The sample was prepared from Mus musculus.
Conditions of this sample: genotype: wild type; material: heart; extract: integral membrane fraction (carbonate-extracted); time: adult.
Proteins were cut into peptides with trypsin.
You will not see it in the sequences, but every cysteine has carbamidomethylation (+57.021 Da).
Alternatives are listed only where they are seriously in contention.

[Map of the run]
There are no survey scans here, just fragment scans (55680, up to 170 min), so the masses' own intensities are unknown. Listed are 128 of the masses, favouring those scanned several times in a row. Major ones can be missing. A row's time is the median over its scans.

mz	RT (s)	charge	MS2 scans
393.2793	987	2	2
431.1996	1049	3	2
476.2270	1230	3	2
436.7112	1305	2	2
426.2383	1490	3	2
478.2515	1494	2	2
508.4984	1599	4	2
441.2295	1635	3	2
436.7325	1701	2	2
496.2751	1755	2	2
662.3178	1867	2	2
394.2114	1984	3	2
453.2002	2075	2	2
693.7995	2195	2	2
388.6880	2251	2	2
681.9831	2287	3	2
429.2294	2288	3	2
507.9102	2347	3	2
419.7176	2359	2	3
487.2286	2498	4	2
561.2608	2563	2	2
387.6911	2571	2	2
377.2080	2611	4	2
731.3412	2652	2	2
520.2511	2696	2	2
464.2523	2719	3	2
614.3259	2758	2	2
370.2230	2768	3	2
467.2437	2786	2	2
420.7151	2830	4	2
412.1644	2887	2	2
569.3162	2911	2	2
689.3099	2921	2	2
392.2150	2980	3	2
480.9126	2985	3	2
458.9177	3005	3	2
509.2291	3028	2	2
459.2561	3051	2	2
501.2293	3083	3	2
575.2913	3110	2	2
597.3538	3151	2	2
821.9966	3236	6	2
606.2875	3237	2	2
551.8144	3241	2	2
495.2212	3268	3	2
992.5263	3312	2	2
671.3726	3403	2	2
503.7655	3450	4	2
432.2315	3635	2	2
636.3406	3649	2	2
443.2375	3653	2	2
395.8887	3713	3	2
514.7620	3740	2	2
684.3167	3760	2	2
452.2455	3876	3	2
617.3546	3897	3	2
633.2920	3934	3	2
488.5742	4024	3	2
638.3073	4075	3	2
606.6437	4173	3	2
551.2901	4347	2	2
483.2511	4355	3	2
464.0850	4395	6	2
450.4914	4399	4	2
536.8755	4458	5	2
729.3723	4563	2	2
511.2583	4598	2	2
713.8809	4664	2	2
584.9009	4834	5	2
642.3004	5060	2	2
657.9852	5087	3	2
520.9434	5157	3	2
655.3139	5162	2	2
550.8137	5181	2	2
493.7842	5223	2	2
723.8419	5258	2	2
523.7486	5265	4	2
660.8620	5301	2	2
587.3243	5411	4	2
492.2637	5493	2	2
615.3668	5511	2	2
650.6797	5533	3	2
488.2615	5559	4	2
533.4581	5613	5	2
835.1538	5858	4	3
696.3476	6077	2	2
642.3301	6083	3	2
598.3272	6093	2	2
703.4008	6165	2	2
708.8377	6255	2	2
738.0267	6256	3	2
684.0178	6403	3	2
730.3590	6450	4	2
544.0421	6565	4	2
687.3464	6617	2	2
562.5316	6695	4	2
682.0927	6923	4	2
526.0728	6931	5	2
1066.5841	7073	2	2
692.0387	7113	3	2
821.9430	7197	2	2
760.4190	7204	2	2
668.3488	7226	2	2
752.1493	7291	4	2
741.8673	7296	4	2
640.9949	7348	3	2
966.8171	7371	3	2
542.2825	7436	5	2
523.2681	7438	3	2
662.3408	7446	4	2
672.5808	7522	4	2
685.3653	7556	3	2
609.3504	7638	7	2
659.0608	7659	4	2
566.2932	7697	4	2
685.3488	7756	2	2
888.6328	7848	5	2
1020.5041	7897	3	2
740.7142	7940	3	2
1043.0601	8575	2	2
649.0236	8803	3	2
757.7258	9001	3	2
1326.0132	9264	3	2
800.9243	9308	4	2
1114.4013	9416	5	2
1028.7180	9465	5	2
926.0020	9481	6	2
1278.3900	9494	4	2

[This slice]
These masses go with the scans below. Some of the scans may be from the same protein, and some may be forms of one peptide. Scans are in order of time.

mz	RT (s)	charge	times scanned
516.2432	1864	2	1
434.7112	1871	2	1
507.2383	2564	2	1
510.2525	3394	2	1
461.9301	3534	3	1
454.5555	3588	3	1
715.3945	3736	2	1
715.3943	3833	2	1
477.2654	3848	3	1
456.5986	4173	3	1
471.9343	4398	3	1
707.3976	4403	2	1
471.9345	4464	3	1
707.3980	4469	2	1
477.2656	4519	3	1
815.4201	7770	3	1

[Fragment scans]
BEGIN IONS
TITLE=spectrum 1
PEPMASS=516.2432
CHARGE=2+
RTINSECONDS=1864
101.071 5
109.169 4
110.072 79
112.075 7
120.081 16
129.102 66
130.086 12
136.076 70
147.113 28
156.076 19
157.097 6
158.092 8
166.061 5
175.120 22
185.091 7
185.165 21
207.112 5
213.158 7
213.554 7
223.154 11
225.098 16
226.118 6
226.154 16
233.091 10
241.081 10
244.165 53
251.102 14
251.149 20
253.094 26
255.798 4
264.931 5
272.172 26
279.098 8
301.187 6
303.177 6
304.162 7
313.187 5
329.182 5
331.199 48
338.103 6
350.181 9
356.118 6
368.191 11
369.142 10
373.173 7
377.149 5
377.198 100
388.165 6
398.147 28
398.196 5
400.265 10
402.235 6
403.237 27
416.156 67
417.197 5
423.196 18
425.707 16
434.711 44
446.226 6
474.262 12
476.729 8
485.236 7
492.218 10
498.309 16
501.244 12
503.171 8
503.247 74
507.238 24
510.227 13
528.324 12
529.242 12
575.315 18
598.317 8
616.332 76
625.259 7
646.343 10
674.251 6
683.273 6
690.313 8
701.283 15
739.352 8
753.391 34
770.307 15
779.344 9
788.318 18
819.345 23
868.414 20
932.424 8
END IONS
Best hit: YDHLGDSPK
Estimated confidence: 0.99
Assignments:
110.072: Imm-H
129.102: y1-18
130.086: y1-17
136.076: Imm-Y
147.113: y1
157.097: SP-28 internal
185.091: SP internal
223.154: HL-28 internal
225.098: DH-28 internal
226.154: y2-18
244.165: y2
251.102: a2
251.149: HL internal
253.094: DH internal
279.098: b2
313.187: y3-18
331.199: y3
368.191: y7-18(2+)
373.173: LGDS internal
377.198: y7(2+)
388.165: a3
398.147: b3-18
416.156: b3
423.196: DHLG internal
425.707: y8-18(2+)
434.711: y8(2+)
446.226: y4
485.236: y5-18
501.244: a4
503.247: y5
507.238: precursor-18(2+)
529.242: b4
598.317: y6-18
616.332: y6
683.273: b6-18
701.283: b6
753.391: y7
770.307: b7-18
788.318: b7
868.414: y8

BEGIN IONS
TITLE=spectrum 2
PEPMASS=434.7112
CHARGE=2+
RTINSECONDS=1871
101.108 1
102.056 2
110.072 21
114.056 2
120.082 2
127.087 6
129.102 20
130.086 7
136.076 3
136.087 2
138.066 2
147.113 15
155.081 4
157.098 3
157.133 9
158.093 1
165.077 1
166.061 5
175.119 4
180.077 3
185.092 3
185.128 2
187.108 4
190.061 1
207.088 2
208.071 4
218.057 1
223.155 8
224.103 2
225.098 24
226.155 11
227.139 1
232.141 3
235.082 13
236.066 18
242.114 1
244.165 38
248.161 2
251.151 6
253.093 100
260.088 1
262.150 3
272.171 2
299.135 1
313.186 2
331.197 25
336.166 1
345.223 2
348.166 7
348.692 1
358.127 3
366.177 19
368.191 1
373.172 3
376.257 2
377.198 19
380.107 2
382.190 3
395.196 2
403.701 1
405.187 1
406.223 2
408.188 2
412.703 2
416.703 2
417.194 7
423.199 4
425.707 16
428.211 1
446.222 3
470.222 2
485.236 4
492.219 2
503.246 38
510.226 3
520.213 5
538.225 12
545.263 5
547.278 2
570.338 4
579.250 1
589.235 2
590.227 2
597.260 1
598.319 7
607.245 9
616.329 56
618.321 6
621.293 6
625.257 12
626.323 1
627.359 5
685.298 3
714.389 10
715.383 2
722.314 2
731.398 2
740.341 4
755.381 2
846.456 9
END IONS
Against scan 1, the neutral mass is about 163.06 Da lighter. Recurring here: scan 1's y1, y2, y3, y4, y5, y6 and y7(2+). Moved by the same mass: scan 1's b3 to 253.093 (b2 here), b4 to 366.177 (b3 here), b6 to 538.225 (b5 here), b7 to 625.257 (b6 here).
Best hit: DHLGDSPK
Estimated confidence: 0.99
Assignments:
101.108: Imm-K
110.072: Imm-H
129.102: y1-18
130.086: y1-17
147.113: y1
157.098: SP-28 internal
185.092: SP internal
223.155: HL-28 internal
225.098: a2
226.155: y2-18
227.139: y2-17
235.082: b2-18
244.165: y2
251.151: HL internal
253.093: b2
260.088: GDS internal
313.186: y3-18
331.197: y3
348.166: b3-18
366.177: b3
368.191: y7-18(2+)
373.172: LGDS internal
377.198: y7(2+)
405.187: b4-18
423.199: b4
425.707: precursor-18(2+)
428.211: y4-18
446.222: y4
485.236: y5-18
503.246: y5
520.213: b5-18
538.225: b5
597.260: a6
598.319: y6-18
607.245: b6-18
616.329: y6
625.257: b6
722.314: b7

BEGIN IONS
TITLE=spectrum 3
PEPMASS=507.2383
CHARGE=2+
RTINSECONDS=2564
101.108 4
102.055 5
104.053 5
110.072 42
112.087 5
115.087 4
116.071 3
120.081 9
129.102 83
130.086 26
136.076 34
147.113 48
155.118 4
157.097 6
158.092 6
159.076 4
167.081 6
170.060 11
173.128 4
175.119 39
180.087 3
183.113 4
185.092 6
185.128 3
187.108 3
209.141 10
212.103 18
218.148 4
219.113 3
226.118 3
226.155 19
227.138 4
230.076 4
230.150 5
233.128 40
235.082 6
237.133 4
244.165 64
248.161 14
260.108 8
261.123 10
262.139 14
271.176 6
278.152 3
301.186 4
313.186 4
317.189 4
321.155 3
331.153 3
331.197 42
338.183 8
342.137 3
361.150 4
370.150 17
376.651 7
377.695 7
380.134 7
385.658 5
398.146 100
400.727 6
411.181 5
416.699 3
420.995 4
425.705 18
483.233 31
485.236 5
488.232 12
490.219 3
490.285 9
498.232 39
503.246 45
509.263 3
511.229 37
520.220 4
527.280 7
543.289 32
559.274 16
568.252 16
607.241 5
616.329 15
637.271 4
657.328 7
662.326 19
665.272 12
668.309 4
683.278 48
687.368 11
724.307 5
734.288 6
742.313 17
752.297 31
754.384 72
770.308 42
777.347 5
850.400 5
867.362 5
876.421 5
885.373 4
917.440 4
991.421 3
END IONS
Against scan 1, the neutral mass is about 18.01 Da lighter. The peaks in common include scan 1's y1, y2, y3, y5 and y6. Shifted by that mass: that scan's b3 to 398.146, b4 to 511.229, b6 to 683.278, b7 to 770.308, y8 to 850.400.
Best hit: YD[Dehydrated]HLGDSPK
Estimated confidence: 0.90
Assignments:
101.108: Imm-K
110.072: Imm-H
129.102: y1-18
130.086: y1-17
136.076: Imm-Y
147.113: y1
157.097: SP-28 internal
167.081: SP-18 internal
185.092: SP internal
226.155: y2-18
227.138: y2-17
235.082: D[Dehydrated]H internal
244.165: y2
313.186: y3-18
331.197: y3
370.150: a3
376.651: b7-18(2+)
380.134: b3-18
385.658: b7(2+)
398.146: b3
416.699: y8-18(2+)
425.705: y8(2+)
483.233: a4
485.236: y5-18
498.232: precursor-18(2+)
503.246: y5
511.229: b4
568.252: b5
616.329: y6
665.272: b6-18
683.278: b6
742.313: a7
752.297: b7-18
770.308: b7
850.400: y8
867.362: b8

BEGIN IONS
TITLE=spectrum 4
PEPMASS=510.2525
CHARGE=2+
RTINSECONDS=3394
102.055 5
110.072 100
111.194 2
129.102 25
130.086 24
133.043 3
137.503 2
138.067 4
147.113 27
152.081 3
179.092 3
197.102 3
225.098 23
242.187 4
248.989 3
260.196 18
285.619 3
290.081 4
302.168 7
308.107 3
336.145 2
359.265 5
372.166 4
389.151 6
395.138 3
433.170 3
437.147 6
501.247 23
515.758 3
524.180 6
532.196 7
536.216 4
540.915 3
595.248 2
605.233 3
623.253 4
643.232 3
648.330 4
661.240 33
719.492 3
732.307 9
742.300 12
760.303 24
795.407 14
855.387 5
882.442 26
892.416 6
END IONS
Best hit: HSFCEVLK
Estimated confidence: 0.99
Assignments:
102.055: Imm-E
110.072: Imm-H
129.102: y1-18
130.086: y1-17
133.043: Imm-C(cam)
147.113: y1
197.102: a2
225.098: b2
242.187: y2-18
260.196: y2
290.081: CE internal
308.107: FC internal
359.265: y3
372.166: b3
389.151: CEV internal
395.138: SFC internal
437.147: FCE internal
501.247: precursor-18(2+)
524.180: SFCE internal
532.196: b4
536.216: FCEV internal
643.232: b5-18
661.240: b5
742.300: b6-18
760.303: b6
795.407: y6
855.387: b7-18
882.442: y7

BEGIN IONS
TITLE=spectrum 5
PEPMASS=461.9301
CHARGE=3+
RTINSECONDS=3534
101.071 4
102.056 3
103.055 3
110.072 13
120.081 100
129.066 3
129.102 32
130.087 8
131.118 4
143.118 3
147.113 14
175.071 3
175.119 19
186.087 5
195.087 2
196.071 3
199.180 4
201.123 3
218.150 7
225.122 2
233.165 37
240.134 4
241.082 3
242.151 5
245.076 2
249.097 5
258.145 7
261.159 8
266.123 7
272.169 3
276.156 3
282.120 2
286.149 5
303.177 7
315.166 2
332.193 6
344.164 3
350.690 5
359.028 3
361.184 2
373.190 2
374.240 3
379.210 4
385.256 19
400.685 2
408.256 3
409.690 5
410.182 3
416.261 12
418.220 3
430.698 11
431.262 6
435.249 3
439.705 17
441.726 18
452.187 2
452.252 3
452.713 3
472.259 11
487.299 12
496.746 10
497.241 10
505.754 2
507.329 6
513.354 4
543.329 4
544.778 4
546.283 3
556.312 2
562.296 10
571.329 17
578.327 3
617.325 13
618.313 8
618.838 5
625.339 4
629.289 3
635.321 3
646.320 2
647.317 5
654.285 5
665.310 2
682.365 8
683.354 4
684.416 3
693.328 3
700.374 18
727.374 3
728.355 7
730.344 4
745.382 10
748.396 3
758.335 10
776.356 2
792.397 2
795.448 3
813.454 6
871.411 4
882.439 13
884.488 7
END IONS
Best hit: KP[Oxidation]MVVLGSS[Dehydrated]ALQR
Estimated confidence: 0.55
Other candidates: KPM[Oxidation]VVLGSS[Dehydrated]ALQR, 0.25; KPM[Oxidation]VVLGS[Dehydrated]SALQR, 0.10
The site of the modification is ambiguous.
Assignments for the first candidate:
101.071: Imm-Q
175.119: y1
225.122: b2-17
242.151: b2
286.149: y2-17
303.177: y2
350.690: y7(2+)
373.190: b3
416.261: y3
472.259: b4
487.299: y4
543.329: a5
571.329: b5
625.339: y6-18
682.365: y7-18
683.354: y7-17
684.416: b6
700.374: y7
795.448: y8-18
813.454: y8

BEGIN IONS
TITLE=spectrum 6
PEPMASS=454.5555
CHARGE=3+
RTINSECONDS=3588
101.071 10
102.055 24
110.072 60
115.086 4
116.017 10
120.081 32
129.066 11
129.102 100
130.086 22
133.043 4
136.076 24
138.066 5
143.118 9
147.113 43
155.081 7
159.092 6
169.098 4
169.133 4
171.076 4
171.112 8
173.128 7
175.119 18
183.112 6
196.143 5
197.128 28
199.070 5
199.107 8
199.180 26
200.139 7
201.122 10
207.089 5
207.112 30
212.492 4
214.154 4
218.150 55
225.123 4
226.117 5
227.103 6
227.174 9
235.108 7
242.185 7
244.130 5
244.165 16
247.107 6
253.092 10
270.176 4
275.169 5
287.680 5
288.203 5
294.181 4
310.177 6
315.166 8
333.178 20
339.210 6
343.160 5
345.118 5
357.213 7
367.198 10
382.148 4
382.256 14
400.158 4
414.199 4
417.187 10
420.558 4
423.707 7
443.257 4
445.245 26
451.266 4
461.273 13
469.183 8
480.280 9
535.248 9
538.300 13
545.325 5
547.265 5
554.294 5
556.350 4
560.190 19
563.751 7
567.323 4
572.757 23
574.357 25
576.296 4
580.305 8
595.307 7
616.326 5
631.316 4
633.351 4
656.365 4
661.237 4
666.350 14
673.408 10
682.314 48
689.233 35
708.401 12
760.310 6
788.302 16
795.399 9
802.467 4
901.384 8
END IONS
Best hit: HS[Formyl]FCEVLKDAK
Estimated confidence: 0.75
Other candidates: [Formyl]-HSFCEVLKDAK, 0.15
The site of the modification is ambiguous.
Assignments for the first candidate:
102.055: Imm-E
110.072: Imm-H
120.081: Imm-F
129.102: y1-18
130.086: y1-17
133.043: Imm-C(cam)
147.113: y1
200.139: y2-18
201.122: y2-17
218.150: y2
253.092: b2
287.680: y5(2+)
315.166: y3-18
333.178: y3
345.118: b5(2+)
357.213: LKD internal
382.148: b3-18
400.158: b3
443.257: y4-18
461.273: y4
556.350: y5-18
560.190: b4
563.751: b9-18(2+)
572.757: b9(2+)
574.357: y5
661.237: a5
689.233: b5
760.310: a6
788.302: b6
802.467: y7
901.384: b7

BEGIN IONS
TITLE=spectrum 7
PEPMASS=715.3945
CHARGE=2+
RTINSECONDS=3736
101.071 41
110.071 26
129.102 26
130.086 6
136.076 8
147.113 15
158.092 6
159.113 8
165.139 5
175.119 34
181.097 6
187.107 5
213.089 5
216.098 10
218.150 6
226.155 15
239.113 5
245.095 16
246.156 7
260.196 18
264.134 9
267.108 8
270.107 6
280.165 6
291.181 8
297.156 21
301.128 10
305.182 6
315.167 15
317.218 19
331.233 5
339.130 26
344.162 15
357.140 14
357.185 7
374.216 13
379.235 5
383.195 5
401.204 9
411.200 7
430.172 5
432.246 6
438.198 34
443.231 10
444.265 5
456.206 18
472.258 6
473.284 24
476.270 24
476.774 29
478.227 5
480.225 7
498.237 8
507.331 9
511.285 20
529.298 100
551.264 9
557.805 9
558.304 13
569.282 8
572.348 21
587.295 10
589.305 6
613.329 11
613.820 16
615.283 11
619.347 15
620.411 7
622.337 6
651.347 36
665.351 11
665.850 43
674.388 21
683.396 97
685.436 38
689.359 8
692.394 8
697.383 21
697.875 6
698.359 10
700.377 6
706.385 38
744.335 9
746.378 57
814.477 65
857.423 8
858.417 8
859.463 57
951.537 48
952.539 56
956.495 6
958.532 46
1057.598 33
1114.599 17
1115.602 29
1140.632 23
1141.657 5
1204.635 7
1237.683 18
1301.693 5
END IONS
Best hit: KPM[Oxidation]VVLGSS[Formyl]ALQR
Estimated confidence: 0.45
Other candidates: KPM[Oxidation]VVLGS[Formyl]SALQR, 0.45
The site of the modification is ambiguous.
Assignments for the first candidate:
101.071: Imm-Q
158.092: y1-17
175.119: y1
226.155: b2
344.162: PM[Oxidation]V internal
443.231: PM[Oxidation]VV internal
444.265: a4
472.258: b4
507.331: b5-64
529.298: y10(2+)
619.347: y12-64(2+)
620.411: b6-64
651.347: y12(2+)
683.396: precursor-64(2+)
689.359: y6
706.385: precursor-18(2+)
746.378: y7
859.463: y8
958.532: y9
1057.598: y10
1140.632: y11-64
1204.635: y11
1237.683: y12-64
1301.693: y12

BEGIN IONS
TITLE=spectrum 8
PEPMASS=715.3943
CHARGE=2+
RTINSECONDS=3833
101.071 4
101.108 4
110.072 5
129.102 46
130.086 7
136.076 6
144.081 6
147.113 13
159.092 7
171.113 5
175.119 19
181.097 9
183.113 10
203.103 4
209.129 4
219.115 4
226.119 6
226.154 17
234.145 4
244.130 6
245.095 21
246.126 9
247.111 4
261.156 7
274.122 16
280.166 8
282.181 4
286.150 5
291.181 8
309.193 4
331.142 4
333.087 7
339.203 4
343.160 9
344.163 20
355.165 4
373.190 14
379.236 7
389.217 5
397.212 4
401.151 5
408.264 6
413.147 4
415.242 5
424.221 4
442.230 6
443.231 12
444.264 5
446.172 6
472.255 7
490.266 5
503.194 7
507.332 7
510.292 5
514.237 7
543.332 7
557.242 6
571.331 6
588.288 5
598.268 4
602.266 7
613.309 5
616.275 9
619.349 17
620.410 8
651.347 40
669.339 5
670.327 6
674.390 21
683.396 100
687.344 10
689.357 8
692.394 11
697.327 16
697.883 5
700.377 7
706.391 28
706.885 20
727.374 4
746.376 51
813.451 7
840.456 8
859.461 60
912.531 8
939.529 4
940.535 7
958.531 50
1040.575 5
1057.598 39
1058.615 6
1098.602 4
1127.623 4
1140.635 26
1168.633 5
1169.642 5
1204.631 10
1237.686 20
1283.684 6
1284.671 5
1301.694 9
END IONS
Best hit: KPM[Oxidation]VVLGS[Formyl]SALQR
Estimated confidence: 0.40
Other candidates: KPM[Oxidation]VVLGSS[Formyl]ALQR, 0.40
The site of the modification is ambiguous.
Assignments for the first candidate:
101.071: Imm-Q
101.108: a1
175.119: y1
209.129: b2-17
226.154: b2
286.150: y2-17
309.193: b3-64
344.163: PM[Oxidation]V internal
373.190: b3
443.231: PM[Oxidation]VV internal
444.264: a4
472.255: b4
543.332: a5
571.331: b5
619.349: y12-64(2+)
620.410: b6-64
651.347: y12(2+)
683.396: precursor-64(2+)
689.357: y6
706.391: precursor-18(2+)
706.885: precursor-17(2+)
746.376: y7
859.461: y8
958.531: y9
1040.575: y10-17
1057.598: y10
1140.635: y11-64
1204.631: y11
1237.686: y12-64
1283.684: y12-18
1284.671: y12-17
1301.694: y12

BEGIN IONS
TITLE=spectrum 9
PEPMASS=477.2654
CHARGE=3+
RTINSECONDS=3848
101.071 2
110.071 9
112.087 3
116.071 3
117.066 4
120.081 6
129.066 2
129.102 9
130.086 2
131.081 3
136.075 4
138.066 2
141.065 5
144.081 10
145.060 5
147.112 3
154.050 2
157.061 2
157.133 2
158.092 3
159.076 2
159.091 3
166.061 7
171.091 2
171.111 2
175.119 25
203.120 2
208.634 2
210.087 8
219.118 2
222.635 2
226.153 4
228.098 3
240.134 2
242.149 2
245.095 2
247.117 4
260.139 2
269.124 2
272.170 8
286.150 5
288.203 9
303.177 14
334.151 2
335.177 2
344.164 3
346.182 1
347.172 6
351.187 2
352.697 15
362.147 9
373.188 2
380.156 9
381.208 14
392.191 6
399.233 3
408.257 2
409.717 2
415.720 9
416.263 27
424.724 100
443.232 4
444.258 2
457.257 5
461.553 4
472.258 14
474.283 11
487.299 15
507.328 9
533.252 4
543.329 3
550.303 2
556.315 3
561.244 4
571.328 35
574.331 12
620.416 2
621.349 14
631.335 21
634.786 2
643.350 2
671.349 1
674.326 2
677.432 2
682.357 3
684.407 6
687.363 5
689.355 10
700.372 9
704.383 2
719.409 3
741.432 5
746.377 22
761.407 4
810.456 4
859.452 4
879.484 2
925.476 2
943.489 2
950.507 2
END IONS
Best hit: KPM[Oxidation]VVLGS[Formyl]SALQR
Estimated confidence: 0.75
Other candidates: KP[Oxidation]MVVLGS[Formyl]SALQR, 0.10
The site of the modification is ambiguous.
Assignments for the first candidate:
101.071: Imm-Q
112.087: Imm-R-17
158.092: y1-17
175.119: y1
208.634: y3(2+)
226.153: b2
286.150: y2-17
303.177: y2
344.164: PM[Oxidation]V internal
346.182: M[Oxidation]VV internal
373.188: b3
399.233: y3-17
408.257: b4-64
416.263: y3
443.232: PM[Oxidation]VV internal
472.258: b4
487.299: y4
507.328: b5-64
543.329: a5
556.315: y5-18
571.328: b5
574.331: y5
620.416: b6-64
671.349: y6-18
677.432: b7-64
684.407: b6
689.355: y6
741.432: b7
746.377: y7
859.452: y8
925.476: b9-18
943.489: b9

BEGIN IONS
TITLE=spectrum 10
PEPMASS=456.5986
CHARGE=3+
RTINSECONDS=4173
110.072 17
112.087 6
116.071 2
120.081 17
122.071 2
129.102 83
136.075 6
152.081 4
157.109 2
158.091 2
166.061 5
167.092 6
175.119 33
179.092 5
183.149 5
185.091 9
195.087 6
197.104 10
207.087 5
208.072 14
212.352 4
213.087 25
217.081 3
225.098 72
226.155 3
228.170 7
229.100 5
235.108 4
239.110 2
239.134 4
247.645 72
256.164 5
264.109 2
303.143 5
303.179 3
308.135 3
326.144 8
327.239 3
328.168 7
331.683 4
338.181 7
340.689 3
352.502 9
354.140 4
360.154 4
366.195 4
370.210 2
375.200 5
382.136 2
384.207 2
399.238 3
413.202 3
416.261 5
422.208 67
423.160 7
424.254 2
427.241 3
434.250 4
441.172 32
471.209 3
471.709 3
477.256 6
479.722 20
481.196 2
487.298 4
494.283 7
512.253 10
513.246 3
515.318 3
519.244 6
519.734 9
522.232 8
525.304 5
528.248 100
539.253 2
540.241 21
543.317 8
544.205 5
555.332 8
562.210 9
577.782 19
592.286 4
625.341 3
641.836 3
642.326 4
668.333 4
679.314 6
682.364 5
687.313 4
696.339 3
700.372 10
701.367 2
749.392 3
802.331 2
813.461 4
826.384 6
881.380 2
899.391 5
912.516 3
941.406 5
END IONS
Best hit: KPMVVLGS[Dehydrated]SALQR
Estimated confidence: 0.20
Other candidates: KPMVVLGSS[Dehydrated]ALQR, 0.20
The site of the modification is ambiguous.
Assignments for the first candidate:
112.087: Imm-R-17
157.109: y1-18
158.091: y1-17
175.119: y1
226.155: b2
303.179: y2
399.238: y3-17
416.261: y3
487.298: y4
555.332: b5
625.341: y6-18
682.364: y7-18
700.372: y7
813.461: y8

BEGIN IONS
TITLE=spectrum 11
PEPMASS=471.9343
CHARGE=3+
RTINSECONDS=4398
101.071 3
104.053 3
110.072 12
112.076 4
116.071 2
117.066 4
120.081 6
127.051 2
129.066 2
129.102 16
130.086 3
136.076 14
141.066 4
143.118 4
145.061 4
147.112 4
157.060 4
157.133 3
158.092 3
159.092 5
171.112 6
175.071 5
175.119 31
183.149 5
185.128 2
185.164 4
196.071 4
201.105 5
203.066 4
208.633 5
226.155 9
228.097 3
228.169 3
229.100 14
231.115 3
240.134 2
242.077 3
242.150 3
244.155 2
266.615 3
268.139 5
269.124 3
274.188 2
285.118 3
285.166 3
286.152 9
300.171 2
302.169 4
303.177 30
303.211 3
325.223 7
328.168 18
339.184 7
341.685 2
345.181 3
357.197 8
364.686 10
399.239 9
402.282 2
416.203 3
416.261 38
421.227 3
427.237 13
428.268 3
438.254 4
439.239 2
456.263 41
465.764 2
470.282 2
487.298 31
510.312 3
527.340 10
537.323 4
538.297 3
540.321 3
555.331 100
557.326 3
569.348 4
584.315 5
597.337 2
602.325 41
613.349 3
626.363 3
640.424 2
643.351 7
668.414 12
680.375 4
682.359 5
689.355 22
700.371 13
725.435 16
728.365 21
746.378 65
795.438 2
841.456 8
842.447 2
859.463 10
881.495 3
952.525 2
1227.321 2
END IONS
Best hit: KPMVVLGSS[Formyl]ALQR
Estimated confidence: 0.90
Assignments:
101.071: Imm-Q
104.053: Imm-M
117.066: GS-28 internal
127.051: GS-18 internal
143.118: LG-28 internal
145.061: GS internal
157.133: AL-28 internal
158.092: y1-17
171.112: LG internal
175.071: SS[Formyl]-28 internal
175.119: y1
185.128: AL internal
201.105: PM-28 internal
203.066: SS[Formyl] internal
208.633: y3(2+)
226.155: b2
229.100: PM internal
231.115: MV internal
242.150: LQ internal
244.155: y4(2+)
285.166: y2-18
286.152: y2-17
303.177: y2
328.168: PMV internal
339.184: b3-18
345.181: y6(2+)
357.197: b3
364.686: y7-18(2+)
416.261: y3
421.227: y8-18(2+)
427.237: PMVV internal
428.268: a4
438.254: b4-18
439.239: b4-17
456.263: b4
487.298: y4
527.340: a5
537.323: b5-18
540.321: PMVVL internal
555.331: b5
584.315: y5-18
602.325: y5
640.424: a6
643.351: y12(2+)
668.414: b6
689.355: y6
725.435: b7
728.365: y7-18
746.378: y7
795.438: b8-17
841.456: y8-18
859.463: y8

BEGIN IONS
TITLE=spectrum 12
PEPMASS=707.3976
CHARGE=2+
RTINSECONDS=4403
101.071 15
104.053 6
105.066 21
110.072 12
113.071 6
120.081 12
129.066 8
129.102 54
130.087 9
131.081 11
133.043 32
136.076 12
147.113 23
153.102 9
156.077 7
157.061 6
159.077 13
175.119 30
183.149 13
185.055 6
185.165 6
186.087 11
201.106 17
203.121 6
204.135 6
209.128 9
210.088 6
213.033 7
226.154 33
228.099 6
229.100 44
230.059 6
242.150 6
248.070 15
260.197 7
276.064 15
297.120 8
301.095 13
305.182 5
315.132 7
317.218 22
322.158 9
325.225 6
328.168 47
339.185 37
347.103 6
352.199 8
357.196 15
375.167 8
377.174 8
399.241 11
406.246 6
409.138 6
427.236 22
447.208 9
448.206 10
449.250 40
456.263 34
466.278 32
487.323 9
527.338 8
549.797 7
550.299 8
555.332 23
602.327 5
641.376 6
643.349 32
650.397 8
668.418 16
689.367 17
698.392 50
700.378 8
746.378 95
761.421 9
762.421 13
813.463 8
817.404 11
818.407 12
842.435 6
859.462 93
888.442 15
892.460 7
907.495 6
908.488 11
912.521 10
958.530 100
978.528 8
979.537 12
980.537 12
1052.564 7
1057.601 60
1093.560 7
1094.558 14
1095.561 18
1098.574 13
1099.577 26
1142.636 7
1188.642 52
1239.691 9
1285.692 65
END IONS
The same neutral mass as scan 11, in a different charge state and at about the same time. The peaks in common include that scan's b4, b5, b6, y1, y5, y7, y8 and y12(2+).
Best hit: KPMVVLGSS[Formyl]ALQR
Estimated confidence: 0.80
Other candidates: KPMVVLGS[Formyl]SALQR, 0.05
The site of the modification is ambiguous.
Assignments for the first candidate:
101.071: Imm-Q
104.053: Imm-M
175.119: y1
201.106: PM-28 internal
209.128: b2-17
226.154: b2
229.100: PM internal
242.150: LQ internal
328.168: PMV internal
339.185: b3-18
357.196: b3
427.236: PMVV internal
456.263: b4
527.338: a5
555.332: b5
602.327: y5
643.349: y12(2+)
668.418: b6
698.392: precursor-18(2+)
746.378: y7
842.435: y8-17
859.462: y8
958.530: y9
1057.601: y10
1188.642: y11
1285.692: y12

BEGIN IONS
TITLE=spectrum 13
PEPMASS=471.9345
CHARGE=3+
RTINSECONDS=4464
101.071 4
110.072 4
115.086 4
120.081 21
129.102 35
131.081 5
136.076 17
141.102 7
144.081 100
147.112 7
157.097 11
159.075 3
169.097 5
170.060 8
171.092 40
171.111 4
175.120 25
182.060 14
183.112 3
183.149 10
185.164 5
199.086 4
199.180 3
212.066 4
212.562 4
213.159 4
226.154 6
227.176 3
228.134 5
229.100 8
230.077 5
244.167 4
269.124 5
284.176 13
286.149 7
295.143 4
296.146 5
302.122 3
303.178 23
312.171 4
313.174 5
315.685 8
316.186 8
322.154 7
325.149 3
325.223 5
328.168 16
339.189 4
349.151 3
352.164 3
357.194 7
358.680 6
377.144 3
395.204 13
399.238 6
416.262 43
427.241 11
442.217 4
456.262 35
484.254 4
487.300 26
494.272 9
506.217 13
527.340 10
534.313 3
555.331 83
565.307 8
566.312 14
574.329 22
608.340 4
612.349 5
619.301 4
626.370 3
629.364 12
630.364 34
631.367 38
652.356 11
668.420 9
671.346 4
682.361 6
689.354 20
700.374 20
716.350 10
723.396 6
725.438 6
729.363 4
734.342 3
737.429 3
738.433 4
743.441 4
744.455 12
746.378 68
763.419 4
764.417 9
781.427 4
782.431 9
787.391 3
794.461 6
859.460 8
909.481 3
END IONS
Same precursor as scan 11. A modification may sit on another residue here, which would move the fragments between the two sites. Shared peaks include scan 11's b7, y1, y2, y3, y4, y6, y7 and y8.
Best hit: KPMVVLGS[Formyl]SALQR
Estimated confidence: 0.85
Assignments:
101.071: Imm-Q
175.120: y1
226.154: b2
286.149: y2-17
303.178: y2
328.168: PMV internal
339.189: b3-18
357.194: b3
399.238: y3-17
416.262: y3
456.262: b4
487.300: y4
527.340: a5
555.331: b5
574.329: y5
668.420: b6
671.346: y6-18
689.354: y6
725.438: b7
746.378: y7
859.460: y8
909.481: b9-18

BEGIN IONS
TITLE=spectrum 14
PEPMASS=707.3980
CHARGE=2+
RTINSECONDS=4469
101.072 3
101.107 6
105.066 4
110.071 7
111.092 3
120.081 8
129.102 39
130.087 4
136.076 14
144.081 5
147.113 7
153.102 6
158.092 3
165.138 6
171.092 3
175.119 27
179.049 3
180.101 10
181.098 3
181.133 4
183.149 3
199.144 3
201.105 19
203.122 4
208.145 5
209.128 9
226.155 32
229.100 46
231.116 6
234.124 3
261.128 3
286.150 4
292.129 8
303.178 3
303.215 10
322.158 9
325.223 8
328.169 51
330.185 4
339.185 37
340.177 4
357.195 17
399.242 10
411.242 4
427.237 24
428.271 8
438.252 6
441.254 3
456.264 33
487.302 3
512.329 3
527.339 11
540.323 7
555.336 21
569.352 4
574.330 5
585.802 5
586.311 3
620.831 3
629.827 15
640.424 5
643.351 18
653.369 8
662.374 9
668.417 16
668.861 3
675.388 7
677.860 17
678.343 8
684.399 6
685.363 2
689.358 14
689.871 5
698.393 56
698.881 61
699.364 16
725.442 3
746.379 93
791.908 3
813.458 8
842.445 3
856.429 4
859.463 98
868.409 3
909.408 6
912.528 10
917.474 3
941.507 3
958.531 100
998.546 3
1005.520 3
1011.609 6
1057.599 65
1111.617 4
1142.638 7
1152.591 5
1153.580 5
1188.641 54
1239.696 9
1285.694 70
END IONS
The same neutral mass as scan 13, in a different charge state and at about the same time. Recurring here: scan 13's b7, y1, y2, y4, y5, y6, y7 and y8.
Best hit: KPMVVLGS[Formyl]SALQR
Estimated confidence: 0.85
Assignments:
101.072: Imm-Q
101.107: a1
158.092: y1-17
175.119: y1
199.144: VV internal
201.105: PM-28 internal
203.122: MV-28 internal
208.145: b2-18
209.128: b2-17
226.155: b2
229.100: PM internal
231.116: MV internal
286.150: y2-17
303.178: y2
328.169: PMV internal
330.185: MVV internal
339.185: b3-18
357.195: b3
427.237: PMVV internal
428.271: a4
438.252: b4-18
456.264: b4
487.302: y4
527.339: a5
540.323: PMVVL internal
555.336: b5
574.330: y5
586.311: y11-17(2+)
640.424: a6
643.351: y12(2+)
668.417: b6
689.358: y6
698.393: precursor-18(2+)
698.881: precursor-17(2+)
725.442: b7
746.379: y7
842.445: y8-17
859.463: y8
941.507: y9-17
958.531: y9
1057.599: y10
1111.617: b11
1188.641: y11
1285.694: y12

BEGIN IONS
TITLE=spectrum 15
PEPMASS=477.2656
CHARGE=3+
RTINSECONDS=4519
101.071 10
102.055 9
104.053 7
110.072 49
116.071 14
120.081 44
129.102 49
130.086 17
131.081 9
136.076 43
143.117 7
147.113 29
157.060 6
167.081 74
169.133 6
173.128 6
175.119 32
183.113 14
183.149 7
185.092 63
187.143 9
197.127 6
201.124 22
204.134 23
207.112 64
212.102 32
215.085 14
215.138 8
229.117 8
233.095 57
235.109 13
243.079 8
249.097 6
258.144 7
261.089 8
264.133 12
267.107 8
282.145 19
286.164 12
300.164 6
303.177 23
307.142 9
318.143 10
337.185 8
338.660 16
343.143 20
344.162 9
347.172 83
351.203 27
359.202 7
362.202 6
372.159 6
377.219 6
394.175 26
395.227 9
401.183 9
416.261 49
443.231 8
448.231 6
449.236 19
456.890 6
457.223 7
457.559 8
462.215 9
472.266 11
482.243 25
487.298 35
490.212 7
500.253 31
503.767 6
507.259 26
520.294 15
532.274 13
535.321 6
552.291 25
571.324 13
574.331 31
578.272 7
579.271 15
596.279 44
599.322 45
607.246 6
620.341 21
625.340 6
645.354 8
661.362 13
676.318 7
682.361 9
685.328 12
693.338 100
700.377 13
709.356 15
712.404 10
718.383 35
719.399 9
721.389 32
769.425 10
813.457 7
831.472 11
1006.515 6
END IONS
Best hit: unidentified

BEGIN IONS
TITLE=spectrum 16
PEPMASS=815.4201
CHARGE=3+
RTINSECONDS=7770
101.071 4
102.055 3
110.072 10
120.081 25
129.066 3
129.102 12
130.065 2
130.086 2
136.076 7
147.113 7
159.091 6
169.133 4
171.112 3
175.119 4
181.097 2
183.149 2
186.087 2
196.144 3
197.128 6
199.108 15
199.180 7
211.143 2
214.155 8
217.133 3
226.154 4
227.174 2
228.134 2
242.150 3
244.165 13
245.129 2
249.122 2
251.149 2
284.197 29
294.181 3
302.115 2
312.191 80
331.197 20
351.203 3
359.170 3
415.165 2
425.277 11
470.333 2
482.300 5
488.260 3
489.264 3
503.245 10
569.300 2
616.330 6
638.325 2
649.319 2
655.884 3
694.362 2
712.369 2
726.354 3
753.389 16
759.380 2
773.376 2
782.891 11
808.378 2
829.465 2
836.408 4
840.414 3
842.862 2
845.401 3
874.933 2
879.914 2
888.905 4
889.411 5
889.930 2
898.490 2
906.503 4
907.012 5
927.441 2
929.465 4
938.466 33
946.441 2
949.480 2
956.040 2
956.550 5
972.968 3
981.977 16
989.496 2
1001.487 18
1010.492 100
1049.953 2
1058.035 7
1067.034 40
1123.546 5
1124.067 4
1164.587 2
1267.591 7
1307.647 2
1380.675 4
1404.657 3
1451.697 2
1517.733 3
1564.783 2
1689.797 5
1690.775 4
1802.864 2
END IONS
Relative to scan 1, the neutral mass is about 1412.77 Da heavier. Shared peaks include that scan's y1, y2, y3, y5, y6 and y7.
Best hit: [Formyl]-VALIGSPVDLTYRYDHLGDSPK
Estimated confidence: 0.85
Assignments:
110.072: Imm-H
129.102: y1-18
130.086: y1-17
136.076: Imm-Y
147.113: y1
169.133: PV-28 internal
171.112: a2
181.097: b2-18
197.128: PV internal
199.108: b2
199.180: LI-28 internal
226.154: y2-18
227.174: LI internal
244.165: y2
251.149: HL internal
284.197: a3
294.181: b3-18
312.191: b3
331.197: y3
425.277: b4
482.300: b5
503.245: y5
616.330: y6
726.354: y12(2+)
753.389: y7
782.891: y13(2+)
889.930: y15(2+)
929.465: y16-18(2+)
938.466: y16(2+)
972.968: y17-18(2+)
981.977: y17(2+)
1001.487: y18-18(2+)
1010.492: y18(2+)
1058.035: y19-18(2+)
1067.034: y19(2+)
1451.697: y12
1564.783: y13

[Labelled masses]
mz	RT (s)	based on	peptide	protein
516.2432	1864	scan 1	YDHLGDSPK	Ndufs1
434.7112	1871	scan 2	DHLGDSPK	Ndufs1
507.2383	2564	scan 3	YD[Dehydrated]HLGDSPK	Ndufs1
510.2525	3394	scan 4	HSFCEVLK	Ndufs1
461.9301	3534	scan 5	KP[Oxidation]MVVLGSS[Dehydrated]ALQR (site uncertain)	Ndufs1
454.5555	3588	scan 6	HS[Formyl]FCEVLKDAK (site uncertain)	Ndufs1
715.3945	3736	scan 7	KPM[Oxidation]VVLGSS[Formyl]ALQR (site uncertain)	Ndufs1
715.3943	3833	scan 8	KPM[Oxidation]VVLGS[Formyl]SALQR (site uncertain)	Ndufs1
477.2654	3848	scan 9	KPM[Oxidation]VVLGS[Formyl]SALQR (site uncertain)	Ndufs1
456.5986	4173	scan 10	KPMVVLGS[Dehydrated]SALQR (only a guess)	Ndufs1, if the peptide is right
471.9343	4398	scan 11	KPMVVLGSS[Formyl]ALQR	Ndufs1
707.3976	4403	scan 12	KPMVVLGSS[Formyl]ALQR (site uncertain)	Ndufs1
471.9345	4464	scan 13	KPMVVLGS[Formyl]SALQR	Ndufs1
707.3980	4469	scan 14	KPMVVLGS[Formyl]SALQR	Ndufs1
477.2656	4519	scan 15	unassigned	-
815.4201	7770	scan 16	[Formyl]-VALIGSPVDLTYRYDHLGDSPK	Ndufs1

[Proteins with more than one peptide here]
- Scans 1, 2, 3, 4, 5, 6, 7, 8, 9, 11, 12, 13, 14 and 16: 6 peptides of NADH-ubiquinone oxidoreductase 75 kDa subunit, mitochondrial (Ndufs1, Q91VD9). These scans cover residues 429-450 and 460-483 of its 727 residues. Scan 10 may belong here too.